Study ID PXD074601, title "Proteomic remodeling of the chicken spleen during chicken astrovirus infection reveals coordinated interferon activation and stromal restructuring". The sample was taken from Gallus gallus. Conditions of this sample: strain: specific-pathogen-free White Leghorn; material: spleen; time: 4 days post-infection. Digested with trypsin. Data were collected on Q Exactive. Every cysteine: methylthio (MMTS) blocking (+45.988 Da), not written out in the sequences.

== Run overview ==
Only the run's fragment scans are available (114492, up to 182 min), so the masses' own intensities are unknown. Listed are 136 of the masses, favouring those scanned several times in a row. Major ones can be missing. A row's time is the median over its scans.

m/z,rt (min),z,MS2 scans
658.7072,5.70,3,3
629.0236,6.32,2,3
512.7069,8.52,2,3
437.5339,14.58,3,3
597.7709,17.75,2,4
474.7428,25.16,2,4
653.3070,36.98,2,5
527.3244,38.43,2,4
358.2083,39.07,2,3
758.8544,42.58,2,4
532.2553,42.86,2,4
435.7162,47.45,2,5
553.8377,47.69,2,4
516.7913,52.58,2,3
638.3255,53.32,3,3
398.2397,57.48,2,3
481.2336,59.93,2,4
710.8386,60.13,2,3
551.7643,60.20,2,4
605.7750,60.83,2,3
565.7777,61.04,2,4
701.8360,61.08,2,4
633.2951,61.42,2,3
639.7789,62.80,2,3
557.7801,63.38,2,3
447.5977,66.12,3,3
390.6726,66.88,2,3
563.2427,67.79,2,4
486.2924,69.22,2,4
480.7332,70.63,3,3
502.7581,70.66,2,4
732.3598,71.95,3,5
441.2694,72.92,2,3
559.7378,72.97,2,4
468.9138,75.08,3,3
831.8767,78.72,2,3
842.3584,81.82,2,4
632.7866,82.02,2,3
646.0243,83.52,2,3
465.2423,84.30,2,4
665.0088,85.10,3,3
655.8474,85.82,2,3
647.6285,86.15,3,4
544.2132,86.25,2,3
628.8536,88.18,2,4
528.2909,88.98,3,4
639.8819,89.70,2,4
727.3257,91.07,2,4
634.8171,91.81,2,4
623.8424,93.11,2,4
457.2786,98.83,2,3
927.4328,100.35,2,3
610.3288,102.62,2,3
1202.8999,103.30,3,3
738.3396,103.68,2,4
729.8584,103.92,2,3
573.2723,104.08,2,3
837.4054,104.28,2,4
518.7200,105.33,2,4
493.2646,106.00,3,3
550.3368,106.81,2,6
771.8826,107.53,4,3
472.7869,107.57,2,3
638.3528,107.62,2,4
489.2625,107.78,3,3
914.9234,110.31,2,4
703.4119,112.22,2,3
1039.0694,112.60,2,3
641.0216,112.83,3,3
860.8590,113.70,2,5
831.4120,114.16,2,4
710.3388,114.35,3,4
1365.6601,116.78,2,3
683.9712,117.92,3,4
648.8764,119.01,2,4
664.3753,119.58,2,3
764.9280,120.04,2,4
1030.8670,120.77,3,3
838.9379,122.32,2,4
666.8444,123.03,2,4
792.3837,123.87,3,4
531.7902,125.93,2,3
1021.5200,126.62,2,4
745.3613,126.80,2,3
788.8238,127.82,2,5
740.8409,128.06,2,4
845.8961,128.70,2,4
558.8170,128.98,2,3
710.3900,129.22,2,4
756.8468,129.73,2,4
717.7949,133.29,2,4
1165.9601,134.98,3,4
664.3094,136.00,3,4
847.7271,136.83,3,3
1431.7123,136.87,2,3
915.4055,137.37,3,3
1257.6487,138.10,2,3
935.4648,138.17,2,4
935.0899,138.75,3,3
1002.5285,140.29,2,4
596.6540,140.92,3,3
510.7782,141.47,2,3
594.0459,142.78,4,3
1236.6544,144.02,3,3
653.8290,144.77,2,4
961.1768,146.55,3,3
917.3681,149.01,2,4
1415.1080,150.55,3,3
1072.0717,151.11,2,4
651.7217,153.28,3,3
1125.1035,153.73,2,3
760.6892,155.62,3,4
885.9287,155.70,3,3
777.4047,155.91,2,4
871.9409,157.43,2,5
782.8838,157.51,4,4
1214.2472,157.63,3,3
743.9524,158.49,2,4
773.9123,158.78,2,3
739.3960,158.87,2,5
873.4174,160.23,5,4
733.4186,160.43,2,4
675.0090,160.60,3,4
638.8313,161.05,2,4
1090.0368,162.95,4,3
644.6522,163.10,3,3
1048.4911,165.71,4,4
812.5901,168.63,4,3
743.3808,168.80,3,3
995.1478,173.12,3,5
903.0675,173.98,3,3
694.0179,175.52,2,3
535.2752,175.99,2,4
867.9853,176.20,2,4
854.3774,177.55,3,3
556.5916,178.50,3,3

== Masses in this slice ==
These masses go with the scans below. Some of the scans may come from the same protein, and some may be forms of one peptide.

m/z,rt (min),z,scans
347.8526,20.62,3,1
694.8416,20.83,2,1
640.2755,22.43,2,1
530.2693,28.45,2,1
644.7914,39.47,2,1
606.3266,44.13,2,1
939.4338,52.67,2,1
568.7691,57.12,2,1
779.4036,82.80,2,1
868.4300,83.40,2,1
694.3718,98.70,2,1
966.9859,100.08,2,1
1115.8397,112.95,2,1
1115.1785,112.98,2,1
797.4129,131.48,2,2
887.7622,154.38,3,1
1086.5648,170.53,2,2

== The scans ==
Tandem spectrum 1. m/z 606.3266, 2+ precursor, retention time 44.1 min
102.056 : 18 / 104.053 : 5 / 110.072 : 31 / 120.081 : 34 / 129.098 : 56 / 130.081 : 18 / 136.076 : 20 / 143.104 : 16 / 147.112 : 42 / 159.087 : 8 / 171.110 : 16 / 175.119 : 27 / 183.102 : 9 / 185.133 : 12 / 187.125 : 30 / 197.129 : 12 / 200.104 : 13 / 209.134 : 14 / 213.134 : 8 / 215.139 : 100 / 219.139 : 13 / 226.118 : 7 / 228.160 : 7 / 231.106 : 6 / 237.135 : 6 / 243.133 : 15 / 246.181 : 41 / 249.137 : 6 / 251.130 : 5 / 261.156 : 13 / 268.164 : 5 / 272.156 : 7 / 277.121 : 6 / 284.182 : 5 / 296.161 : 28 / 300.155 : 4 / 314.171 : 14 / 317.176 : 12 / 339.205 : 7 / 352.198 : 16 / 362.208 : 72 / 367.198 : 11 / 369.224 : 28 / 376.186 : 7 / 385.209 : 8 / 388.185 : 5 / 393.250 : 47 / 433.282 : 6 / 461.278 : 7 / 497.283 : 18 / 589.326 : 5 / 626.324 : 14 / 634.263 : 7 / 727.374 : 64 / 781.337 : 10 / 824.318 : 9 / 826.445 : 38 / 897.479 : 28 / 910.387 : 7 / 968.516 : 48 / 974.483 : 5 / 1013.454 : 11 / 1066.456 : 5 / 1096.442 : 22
Top candidate: EIAAVTEQPPR isolated at M+1
Confidence in the match: firm
Protein: Small ribosomal subunit protein mS31 (MRPS31, A0A8V0XHK5)
Ions assigned:
102.056 → a1
175.119 → y1
215.139 → a2
243.133 → b2
296.161 → b3-18
314.171 → b3
352.198 → y3-17
367.198 → b4-18
369.224 → y3
385.209 → b4
497.283 → y4
626.324 → y5
727.374 → y6
826.445 → y7
897.479 → y8
968.516 → y9

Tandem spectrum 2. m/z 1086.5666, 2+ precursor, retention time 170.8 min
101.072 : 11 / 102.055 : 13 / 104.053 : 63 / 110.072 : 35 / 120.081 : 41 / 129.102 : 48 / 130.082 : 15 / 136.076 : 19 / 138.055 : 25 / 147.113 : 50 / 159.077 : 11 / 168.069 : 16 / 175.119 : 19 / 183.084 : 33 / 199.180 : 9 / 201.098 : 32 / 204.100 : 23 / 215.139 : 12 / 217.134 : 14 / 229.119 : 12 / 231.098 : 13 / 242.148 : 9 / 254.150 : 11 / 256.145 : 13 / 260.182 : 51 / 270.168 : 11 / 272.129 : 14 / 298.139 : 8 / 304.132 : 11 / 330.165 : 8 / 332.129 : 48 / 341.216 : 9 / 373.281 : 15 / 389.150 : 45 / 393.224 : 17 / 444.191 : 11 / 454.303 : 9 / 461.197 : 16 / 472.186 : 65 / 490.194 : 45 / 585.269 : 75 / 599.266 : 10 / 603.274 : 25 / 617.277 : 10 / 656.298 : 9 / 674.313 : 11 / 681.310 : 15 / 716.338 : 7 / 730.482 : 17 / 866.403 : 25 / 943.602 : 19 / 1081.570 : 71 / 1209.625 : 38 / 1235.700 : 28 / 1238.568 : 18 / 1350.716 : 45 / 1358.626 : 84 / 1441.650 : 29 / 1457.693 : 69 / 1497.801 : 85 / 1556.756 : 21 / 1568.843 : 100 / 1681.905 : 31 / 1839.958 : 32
Top candidate: not identified

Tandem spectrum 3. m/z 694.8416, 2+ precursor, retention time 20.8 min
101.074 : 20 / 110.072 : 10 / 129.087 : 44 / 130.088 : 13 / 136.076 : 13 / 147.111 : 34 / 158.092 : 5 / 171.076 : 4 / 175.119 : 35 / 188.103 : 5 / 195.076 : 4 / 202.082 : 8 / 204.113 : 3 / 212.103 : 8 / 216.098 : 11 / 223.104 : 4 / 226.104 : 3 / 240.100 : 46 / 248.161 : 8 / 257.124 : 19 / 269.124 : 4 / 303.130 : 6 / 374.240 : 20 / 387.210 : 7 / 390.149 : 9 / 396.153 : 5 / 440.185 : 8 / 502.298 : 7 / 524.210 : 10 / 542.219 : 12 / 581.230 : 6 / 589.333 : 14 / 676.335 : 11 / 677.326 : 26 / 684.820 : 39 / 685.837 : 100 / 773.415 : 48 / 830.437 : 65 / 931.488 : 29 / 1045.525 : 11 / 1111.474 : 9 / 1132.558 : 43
Top candidate: QQSNTGPSSQGGIK
Confidence in the match: firm
Protein: Negative elongation factor E (NELFE, A0A3Q2UGX9)
Ions assigned:
130.088 → y1-17
147.111 → y1
188.103 → int(QS-28)
202.082 → int(SN)
216.098 → int(QS)
240.100 → b2-17
257.124 → b2
303.130 → int(SNT)
374.240 → y4
387.210 → y8^2
440.185 → b4-18
502.298 → y5
542.219 → b5-17
589.333 → y6
685.837 → parent-18^2
773.415 → y8
830.437 → y9
931.488 → y10
1045.525 → y11
1111.474 → b12-18
1132.558 → y12

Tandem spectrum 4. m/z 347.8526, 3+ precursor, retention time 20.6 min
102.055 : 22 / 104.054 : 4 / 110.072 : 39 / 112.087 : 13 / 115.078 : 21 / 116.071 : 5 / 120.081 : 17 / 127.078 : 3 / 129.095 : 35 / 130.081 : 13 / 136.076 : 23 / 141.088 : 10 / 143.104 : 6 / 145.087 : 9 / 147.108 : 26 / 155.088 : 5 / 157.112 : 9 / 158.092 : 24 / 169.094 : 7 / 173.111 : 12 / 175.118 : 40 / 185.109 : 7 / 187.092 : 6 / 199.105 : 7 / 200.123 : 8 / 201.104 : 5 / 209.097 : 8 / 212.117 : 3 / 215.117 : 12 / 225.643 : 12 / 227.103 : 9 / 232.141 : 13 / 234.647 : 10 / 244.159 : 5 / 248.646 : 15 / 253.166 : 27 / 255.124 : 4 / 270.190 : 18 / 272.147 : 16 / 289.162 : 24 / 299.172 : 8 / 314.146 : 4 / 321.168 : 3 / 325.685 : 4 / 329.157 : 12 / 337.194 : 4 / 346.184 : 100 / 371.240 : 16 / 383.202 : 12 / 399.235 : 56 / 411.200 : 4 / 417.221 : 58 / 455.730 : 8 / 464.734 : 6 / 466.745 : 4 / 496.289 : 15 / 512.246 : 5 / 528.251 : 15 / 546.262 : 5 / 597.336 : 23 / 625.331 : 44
Top candidate: LREPEAGGGR
Confidence in the match: firm
Protein: Negative elongation factor E (NELFE, A0A3Q2UGX9)
Ions assigned:
102.055 → immonium E
112.087 → immonium R-17
145.087 → y3^2
158.092 → y1-17
175.118 → y1
200.123 → b3^2
215.117 → y2-17
227.103 → int(EP)
232.141 → y2
248.646 → b4^2
253.166 → b2-17
270.190 → b2
289.162 → y3
329.157 → y4-17
346.184 → y4
371.240 → a3
383.202 → int(REP)
399.235 → b3
417.221 → y5
455.730 → y9-18^2
464.734 → y9^2
496.289 → b4
512.246 → int(REPE)
528.251 → y6-18
546.262 → y6
597.336 → a5
625.331 → b5

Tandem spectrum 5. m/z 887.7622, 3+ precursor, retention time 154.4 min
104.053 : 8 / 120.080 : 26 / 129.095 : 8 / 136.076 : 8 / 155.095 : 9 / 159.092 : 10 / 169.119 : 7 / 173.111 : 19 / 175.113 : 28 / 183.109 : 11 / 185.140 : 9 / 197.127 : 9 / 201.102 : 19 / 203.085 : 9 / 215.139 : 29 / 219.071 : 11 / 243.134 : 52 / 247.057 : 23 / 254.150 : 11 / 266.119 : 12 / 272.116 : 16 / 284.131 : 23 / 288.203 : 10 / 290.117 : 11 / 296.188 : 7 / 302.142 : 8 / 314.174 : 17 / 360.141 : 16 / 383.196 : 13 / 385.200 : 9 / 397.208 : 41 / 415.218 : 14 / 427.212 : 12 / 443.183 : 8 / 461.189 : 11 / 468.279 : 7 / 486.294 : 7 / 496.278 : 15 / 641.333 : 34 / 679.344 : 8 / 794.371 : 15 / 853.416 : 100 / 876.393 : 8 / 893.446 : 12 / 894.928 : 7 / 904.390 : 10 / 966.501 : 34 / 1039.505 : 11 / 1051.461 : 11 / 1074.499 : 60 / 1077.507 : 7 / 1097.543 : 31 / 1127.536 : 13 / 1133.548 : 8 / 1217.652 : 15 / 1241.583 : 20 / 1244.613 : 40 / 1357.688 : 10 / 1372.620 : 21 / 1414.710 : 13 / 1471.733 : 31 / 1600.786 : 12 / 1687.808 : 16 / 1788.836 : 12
Top candidate: LEATVPCLTSEGGLFMLPDSHELR
Confidence in the match: firm
Protein: SON DNA and RNA binding protein (SON, A0A8V0YE42)
Ions assigned:
104.053 → immonium M
120.080 → immonium F
197.127 → int(VP)
215.139 → a2
243.134 → b2
247.057 → int(PC)
288.203 → y2
314.174 → b3
360.141 → int(PCL)
397.208 → b4-18
415.218 → b4
427.212 → y7^2
461.189 → int(PCLT)
496.278 → b5-18
641.333 → y5
679.344 → y11^2
853.416 → y7
894.928 → y16^2
966.501 → y8
1074.499 → y19^2
1097.543 → y9
1244.613 → y10
1357.688 → y11
1414.710 → y12
1471.733 → y13
1600.786 → y14
1687.808 → y15
1788.836 → y16

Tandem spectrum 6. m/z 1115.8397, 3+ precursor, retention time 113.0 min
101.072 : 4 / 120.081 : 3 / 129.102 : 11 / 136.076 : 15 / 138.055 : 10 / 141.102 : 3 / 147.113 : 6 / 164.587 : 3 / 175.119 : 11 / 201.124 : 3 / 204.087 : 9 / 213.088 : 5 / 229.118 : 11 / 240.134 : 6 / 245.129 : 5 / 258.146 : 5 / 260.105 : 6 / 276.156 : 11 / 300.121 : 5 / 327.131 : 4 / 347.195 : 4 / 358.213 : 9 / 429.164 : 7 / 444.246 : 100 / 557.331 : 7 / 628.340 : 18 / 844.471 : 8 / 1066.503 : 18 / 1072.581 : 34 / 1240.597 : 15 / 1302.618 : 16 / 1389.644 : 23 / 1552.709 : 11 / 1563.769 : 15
Top candidate: VEMQKPFIVPDSECAAYSGDQESQTLPAEK isolated at M+2
Confidence in the match: good
Protein: SON DNA and RNA binding protein (SON, A0A8V0YE42)
Ions assigned:
101.072 → immonium Q
120.081 → immonium F
129.102 → y1-18
136.076 → immonium Y
147.113 → y1
201.124 → a2
213.088 → int(PD)
229.118 → b2
245.129 → int(PF)
258.146 → y2-18
260.105 → int(MQ)
276.156 → y2
300.121 → int(PDS)
347.195 → y3
358.213 → int(PFI)
429.164 → int(PDSE)
444.246 → y4
557.331 → y5
1072.581 → b9
1302.618 → y12
1389.644 → y13
1552.709 → y14

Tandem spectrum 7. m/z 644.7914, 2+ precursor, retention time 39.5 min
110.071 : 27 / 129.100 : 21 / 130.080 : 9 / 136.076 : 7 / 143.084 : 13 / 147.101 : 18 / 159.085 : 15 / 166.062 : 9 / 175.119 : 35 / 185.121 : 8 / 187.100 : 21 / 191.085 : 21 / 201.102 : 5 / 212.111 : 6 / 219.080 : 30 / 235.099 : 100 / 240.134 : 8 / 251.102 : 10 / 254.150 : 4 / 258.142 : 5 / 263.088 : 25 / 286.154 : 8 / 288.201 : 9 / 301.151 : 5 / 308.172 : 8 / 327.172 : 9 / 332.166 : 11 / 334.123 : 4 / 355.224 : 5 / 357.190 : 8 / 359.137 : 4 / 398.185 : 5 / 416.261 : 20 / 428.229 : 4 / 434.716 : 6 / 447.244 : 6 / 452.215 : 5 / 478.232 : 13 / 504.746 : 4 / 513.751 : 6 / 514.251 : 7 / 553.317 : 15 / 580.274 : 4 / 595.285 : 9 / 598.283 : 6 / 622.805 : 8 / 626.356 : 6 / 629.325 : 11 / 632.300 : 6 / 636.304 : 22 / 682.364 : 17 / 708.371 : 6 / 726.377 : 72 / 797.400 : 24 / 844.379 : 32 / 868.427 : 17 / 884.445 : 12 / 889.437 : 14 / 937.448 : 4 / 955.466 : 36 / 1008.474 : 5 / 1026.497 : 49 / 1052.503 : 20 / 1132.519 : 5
Top candidate: CIASADEHQLR
Confidence in the match: firm
Protein: SON DNA and RNA binding protein (SON, A0A8V0YE42)
Ions assigned:
110.071 → immonium H
175.119 → y1
263.088 → b2
288.201 → y2
334.123 → b3
416.261 → y3
434.716 → y7^2
478.232 → y8^2
504.746 → y9-18^2
513.751 → y9^2
514.251 → y9^2 13C
553.317 → y4
682.364 → y5
868.427 → y7
937.448 → y8-18
955.466 → y8
1008.474 → y9-18
1026.497 → y9

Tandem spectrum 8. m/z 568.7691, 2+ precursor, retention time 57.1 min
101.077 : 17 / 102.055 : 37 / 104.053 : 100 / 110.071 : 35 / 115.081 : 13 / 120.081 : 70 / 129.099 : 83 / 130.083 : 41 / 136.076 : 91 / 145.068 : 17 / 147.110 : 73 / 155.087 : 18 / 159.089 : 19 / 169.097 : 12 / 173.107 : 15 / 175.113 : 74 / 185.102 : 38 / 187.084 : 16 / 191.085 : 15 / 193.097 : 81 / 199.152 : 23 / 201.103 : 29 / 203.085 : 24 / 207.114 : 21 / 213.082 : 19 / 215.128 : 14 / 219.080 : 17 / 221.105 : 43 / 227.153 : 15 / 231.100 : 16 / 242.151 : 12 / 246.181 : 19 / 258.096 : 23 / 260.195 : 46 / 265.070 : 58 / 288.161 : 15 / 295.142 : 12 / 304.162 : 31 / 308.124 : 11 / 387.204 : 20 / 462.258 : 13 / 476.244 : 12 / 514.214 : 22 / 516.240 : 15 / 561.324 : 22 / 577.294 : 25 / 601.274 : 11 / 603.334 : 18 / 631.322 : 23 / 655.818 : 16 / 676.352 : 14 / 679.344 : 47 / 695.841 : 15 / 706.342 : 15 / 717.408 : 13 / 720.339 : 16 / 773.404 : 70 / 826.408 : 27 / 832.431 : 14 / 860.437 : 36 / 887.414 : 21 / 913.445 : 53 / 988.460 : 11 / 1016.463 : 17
Top candidate: GSMSPDVSDLK isolated at M+1
Confidence in the match: firm
Protein: SON DNA and RNA binding protein (SON, A0A8V0YE42)
Ions assigned:
104.053 → immonium M
147.110 → y1
260.195 → y2
387.204 → y7^2
462.258 → y4
514.214 → int(PDVSD)
561.324 → y5
676.352 → y6
773.404 → y7
860.437 → y8

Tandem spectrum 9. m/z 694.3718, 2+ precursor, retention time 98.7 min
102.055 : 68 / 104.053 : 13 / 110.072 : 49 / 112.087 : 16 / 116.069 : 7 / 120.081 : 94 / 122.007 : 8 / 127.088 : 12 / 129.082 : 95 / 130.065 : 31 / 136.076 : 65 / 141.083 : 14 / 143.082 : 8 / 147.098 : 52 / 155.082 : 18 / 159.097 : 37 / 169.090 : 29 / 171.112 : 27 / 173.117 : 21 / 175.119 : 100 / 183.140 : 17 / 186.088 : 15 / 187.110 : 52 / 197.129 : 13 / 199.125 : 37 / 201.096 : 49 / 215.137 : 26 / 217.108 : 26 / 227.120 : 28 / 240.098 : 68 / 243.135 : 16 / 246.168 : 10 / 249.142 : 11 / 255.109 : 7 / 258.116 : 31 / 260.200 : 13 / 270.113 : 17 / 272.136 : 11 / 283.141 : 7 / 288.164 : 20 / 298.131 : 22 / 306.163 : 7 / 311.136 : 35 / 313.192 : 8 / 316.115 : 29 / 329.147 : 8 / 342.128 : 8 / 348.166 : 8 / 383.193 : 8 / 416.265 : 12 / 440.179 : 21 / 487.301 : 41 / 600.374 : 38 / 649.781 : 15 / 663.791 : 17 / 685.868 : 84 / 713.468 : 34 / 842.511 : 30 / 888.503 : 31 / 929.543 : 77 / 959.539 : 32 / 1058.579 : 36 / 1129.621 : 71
Top candidate: EQAESELLAQLR isolated at M+1
Confidence in the match: good
Protein: Small ribosomal subunit protein mS31 (MRPS31, A0A8V0XHK5)
Ions assigned:
102.055 → a1
112.087 → immonium R-17
175.119 → y1
240.098 → b2-18
311.136 → b3-18
329.147 → b3
416.265 → y3
440.179 → b4-18
487.301 → y4
713.468 → y6
842.511 → y7
929.543 → y8
1058.579 → y9
1129.621 → y10

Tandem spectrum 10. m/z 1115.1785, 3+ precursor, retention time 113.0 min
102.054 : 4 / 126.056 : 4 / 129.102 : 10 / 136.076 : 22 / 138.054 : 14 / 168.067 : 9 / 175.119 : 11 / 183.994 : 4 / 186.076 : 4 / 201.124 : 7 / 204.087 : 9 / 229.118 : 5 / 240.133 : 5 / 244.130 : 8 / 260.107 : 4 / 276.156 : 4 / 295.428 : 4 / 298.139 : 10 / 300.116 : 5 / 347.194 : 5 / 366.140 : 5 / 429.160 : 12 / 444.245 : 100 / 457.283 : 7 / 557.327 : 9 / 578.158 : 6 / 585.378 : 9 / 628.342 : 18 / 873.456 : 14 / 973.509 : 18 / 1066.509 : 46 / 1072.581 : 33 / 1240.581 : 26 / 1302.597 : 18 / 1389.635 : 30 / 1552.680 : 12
Top candidate: VEMQKPFIVPDSECAAYSGDQESQTLPAEK
Confidence in the match: good
Protein: SON DNA and RNA binding protein (SON, A0A8V0YE42)
Ions assigned:
102.054 → immonium E
129.102 → y1-18
136.076 → immonium Y
201.124 → a2
229.118 → b2
260.107 → int(MQ)
276.156 → y2
298.139 → int(PAE)
300.116 → int(PDS)
347.194 → y3
429.160 → int(PDSE)
444.245 → y4
557.327 → y5
578.158 → int(PDSEC)
873.456 → y8
973.509 → b8
1072.581 → b9
1302.597 → y12
1389.635 → y13

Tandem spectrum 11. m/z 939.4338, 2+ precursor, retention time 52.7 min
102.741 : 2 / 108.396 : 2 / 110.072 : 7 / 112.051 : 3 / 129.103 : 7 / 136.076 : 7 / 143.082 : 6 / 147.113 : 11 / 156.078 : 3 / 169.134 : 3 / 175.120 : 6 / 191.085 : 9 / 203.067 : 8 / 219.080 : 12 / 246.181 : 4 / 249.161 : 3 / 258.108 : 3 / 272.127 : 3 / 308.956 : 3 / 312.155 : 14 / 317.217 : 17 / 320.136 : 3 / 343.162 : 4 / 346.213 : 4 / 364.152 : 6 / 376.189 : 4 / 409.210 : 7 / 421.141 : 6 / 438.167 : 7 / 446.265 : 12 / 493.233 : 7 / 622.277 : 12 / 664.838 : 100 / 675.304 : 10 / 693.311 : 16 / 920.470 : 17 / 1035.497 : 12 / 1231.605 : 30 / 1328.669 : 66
Top candidate: SMSDQPPVDTATATEQAK isolated at M+1
Confidence in the match: good
Protein: Negative elongation factor E (NELFE, A0A3Q2UGX9)
Ions assigned:
129.103 → y1-18
147.113 → y1
191.085 → a2
203.067 → int(SD)
219.080 → b2
258.108 → int(EQ)
312.155 → int(PVD)
346.213 → y3
409.210 → int(PPVD)
421.141 → b4
664.838 → y13^2
920.470 → y9
1035.497 → y10
1231.605 → y12
1328.669 → y13

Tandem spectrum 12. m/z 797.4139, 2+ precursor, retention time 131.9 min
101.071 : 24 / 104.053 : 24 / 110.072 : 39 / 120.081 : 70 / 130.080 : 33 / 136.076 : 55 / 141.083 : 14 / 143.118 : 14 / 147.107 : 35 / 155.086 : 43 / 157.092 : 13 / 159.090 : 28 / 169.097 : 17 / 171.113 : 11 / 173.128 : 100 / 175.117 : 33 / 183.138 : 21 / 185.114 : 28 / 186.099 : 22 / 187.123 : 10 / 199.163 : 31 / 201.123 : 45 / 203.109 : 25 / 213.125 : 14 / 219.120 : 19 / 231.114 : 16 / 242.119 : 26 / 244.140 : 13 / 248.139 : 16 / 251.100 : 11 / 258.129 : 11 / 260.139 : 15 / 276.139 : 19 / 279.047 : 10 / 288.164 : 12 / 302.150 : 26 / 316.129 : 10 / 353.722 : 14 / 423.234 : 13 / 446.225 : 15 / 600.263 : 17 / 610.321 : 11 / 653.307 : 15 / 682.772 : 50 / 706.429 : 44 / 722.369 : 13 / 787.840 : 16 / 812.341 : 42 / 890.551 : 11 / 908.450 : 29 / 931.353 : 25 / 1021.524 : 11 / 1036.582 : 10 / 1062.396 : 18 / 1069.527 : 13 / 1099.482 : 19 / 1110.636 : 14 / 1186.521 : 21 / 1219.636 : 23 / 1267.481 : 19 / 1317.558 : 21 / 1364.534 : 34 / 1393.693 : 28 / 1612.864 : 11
Top candidate: TVSSPTIWDLEFAK
Confidence in the match: good
Protein: Small ribosomal subunit protein mS31 (MRPS31, A0A8V0XHK5)
Ions assigned:
120.081 → immonium F
159.090 → immonium W
173.128 → a2
201.123 → b2
610.321 → y10^2
722.369 → y6
908.450 → y7
1219.636 → y10
1393.693 → y12

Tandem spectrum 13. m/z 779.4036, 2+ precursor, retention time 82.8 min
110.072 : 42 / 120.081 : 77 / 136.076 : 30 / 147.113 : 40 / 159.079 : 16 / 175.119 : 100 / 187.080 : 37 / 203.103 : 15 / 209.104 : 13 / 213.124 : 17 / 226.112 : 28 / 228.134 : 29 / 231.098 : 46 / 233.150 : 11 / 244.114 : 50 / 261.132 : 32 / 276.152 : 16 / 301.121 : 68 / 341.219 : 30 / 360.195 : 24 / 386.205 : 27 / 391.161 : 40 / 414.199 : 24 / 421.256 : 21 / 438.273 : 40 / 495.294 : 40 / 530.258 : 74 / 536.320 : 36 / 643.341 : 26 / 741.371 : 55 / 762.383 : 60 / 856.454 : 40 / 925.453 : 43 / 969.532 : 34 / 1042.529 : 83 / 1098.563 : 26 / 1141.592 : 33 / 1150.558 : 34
Top candidate: TEVQELNVIPEER isolated at M+2
Confidence in the match: firm
Protein: SON DNA and RNA binding protein (SON, A0A8V0YE42)
Ions assigned:
175.119 → y1
203.103 → a2
231.098 → b2
530.258 → y4
643.341 → y5
856.454 → y7
969.532 → y8

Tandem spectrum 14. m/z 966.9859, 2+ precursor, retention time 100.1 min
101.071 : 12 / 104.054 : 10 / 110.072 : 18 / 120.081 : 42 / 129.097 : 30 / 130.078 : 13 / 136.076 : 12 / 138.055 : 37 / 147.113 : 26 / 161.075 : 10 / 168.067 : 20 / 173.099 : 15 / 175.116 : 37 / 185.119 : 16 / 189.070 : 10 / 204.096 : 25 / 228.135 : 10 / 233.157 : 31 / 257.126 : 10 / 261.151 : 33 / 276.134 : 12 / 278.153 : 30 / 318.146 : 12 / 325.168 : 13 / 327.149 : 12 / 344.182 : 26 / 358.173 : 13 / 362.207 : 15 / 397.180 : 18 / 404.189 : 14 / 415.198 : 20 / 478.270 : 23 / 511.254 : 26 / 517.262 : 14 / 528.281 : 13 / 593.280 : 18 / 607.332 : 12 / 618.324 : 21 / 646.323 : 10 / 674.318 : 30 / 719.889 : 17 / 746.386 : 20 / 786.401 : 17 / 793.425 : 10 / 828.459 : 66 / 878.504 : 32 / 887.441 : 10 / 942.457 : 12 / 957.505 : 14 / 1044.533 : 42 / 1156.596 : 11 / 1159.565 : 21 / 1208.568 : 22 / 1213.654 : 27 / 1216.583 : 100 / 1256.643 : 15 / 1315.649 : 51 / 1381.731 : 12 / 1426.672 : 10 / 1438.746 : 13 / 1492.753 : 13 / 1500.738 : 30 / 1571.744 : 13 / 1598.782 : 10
Top candidate: FLTAGQVGDSEPLTLNDR
Confidence in the match: firm
Protein: SON DNA and RNA binding protein (SON, A0A8V0YE42)
Ions assigned:
101.071 → immonium Q
120.081 → immonium F
175.116 → y1
257.126 → int(AGQ)
358.173 → int(TAGQ)
362.207 → b3
404.189 → y3
618.324 → b6
786.401 → y15^2
828.459 → y7
957.505 → y8
1044.533 → y9
1159.565 → y10
1216.583 → y11
1315.649 → b13
1426.672 → y13-17
1500.738 → y14
1571.744 → y15

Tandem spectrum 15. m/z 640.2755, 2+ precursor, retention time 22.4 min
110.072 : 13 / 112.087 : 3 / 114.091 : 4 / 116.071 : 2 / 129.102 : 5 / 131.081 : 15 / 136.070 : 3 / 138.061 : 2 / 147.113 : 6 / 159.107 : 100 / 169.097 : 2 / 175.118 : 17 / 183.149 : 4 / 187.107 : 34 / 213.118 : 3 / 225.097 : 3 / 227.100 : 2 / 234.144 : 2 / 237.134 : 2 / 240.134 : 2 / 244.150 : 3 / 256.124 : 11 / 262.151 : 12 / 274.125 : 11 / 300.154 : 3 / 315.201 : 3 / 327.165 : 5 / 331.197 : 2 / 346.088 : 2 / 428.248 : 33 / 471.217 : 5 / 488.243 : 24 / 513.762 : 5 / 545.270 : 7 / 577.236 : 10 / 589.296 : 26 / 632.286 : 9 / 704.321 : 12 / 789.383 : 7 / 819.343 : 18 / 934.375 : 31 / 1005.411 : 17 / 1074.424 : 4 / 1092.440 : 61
Top candidate: SVSADDDTPESR isolated at M+1
Confidence in the match: firm
Protein: Negative elongation factor E (NELFE, A0A3Q2UGX9)
Ions assigned:
112.087 → immonium R-17
169.097 → b2-18
175.118 → y1
187.107 → b2
227.100 → int(PE)
262.151 → y2
327.165 → b4-18
346.088 → int(DDD)
471.217 → y4-17
488.243 → y4
589.296 → y5
704.321 → y6
819.343 → y7
934.375 → y8
1005.411 → y9
1074.424 → y10-18
1092.440 → y10

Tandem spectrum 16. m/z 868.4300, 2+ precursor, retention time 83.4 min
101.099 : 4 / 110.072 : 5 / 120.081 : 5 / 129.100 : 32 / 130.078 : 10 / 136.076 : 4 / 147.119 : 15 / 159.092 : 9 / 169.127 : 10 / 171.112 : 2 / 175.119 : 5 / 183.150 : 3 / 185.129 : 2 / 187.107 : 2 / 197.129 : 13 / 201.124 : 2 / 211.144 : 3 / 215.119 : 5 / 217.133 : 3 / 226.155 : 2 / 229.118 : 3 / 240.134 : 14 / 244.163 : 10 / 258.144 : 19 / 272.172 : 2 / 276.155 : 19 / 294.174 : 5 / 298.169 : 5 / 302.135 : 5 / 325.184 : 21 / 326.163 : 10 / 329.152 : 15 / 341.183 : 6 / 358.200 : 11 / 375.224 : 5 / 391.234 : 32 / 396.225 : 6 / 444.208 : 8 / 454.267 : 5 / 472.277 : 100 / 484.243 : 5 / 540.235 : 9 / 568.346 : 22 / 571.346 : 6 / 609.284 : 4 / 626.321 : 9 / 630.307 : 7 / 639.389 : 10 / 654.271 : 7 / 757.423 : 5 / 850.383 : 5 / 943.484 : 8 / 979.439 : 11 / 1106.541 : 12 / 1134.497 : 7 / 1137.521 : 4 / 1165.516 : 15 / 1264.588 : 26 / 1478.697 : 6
Top candidate: KEADSVYGEWVPVEK
Confidence in the match: firm
Protein: SON DNA and RNA binding protein (SON, A0A8V0YE42)
Ions assigned:
129.100 → y1-18
136.076 → immonium Y
159.092 → immonium W
187.107 → int(SV)
197.129 → int(VP)
201.124 → int(VE-28)
229.118 → int(VE)
240.134 → b2-18
258.144 → b2
276.155 → y2
302.135 → int(DSV)
358.200 → y3-17
375.224 → y3
444.208 → b4
454.267 → y4-18
472.277 → y4
571.346 → y5
630.307 → b6
757.423 → y6
850.383 → b8
943.484 → y8
979.439 → b9
1106.541 → y9
1137.521 → a10
1165.516 → b10
1264.588 → b11
1478.697 → y13

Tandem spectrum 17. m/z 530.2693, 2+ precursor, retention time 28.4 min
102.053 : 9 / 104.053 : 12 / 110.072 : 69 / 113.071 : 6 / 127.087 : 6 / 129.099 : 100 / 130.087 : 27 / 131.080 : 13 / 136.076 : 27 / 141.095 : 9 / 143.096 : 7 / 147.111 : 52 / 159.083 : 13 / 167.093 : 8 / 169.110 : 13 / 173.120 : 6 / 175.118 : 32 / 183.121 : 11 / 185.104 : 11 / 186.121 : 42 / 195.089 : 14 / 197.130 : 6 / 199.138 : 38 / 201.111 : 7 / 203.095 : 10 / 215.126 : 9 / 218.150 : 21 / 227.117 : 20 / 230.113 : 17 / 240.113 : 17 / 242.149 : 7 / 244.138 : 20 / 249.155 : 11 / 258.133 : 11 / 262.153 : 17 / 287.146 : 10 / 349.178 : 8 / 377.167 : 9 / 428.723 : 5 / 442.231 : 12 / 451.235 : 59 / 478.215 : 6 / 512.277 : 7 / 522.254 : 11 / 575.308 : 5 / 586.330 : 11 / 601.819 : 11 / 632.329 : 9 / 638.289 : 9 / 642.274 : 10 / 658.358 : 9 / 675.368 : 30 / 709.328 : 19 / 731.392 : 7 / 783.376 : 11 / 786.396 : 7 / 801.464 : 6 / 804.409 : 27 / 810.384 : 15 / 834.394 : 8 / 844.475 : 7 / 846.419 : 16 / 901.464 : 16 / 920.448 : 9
Top candidate: ASPETENALK
Confidence in the match: good
Protein: Small ribosomal subunit protein mS31 (MRPS31, A0A8V0XHK5)
Ions assigned:
130.087 → y1-17
131.080 → a2
147.111 → y1
442.231 → y8-18^2
451.235 → y8^2
642.274 → int(PETENA)
675.368 → y6
786.396 → y7-18
804.409 → y7
901.464 → y8

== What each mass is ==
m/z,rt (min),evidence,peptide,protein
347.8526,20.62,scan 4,LREPEAGGGR,NELFE
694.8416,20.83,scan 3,QQSNTGPSSQGGIK,NELFE
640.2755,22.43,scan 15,SVSADDDTPESR isolated at M+1,NELFE
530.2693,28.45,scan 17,ASPETENALK,MRPS31
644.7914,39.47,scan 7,CIASADEHQLR,SON
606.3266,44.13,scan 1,EIAAVTEQPPR isolated at M+1,MRPS31
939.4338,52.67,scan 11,SMSDQPPVDTATATEQAK isolated at M+1,NELFE
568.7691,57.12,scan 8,GSMSPDVSDLK isolated at M+1,SON
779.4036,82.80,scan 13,TEVQELNVIPEER isolated at M+2,SON
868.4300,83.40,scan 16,KEADSVYGEWVPVEK,SON
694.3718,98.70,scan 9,EQAESELLAQLR isolated at M+1,MRPS31
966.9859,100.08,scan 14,FLTAGQVGDSEPLTLNDR,SON
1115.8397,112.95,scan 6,VEMQKPFIVPDSECAAYSGDQESQTLPAEK isolated at M+2,SON
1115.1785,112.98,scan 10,VEMQKPFIVPDSECAAYSGDQESQTLPAEK,SON
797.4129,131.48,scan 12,TVSSPTIWDLEFAK,MRPS31
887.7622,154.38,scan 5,LEATVPCLTSEGGLFMLPDSHELR,SON
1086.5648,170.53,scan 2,unassigned,-

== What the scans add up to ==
- Scans 1, 9, 12 and 17: 4 peptides of Small ribosomal subunit protein mS31 (MRPS31, A0A8V0XHK5). These scans cover residues 144-155 and 235-269 of its 363 residues.
- Scans 3, 4, 11 and 15: 4 peptides of Negative elongation factor E (NELFE, A0A3Q2UGX9). These scans cover residues 35-48, 50-67, 114-125 and 143-152 of its 314 residues.
- Scans 5, 6, 7, 8, 10, 13, 14 and 16: 7 peptides of SON DNA and RNA binding protein (SON, A0A8V0YE42). These scans cover residues 913-936, 956-966, 1034-1046, 1094-1123, 1354-1382 and 2225-2239 of its 2489 residues.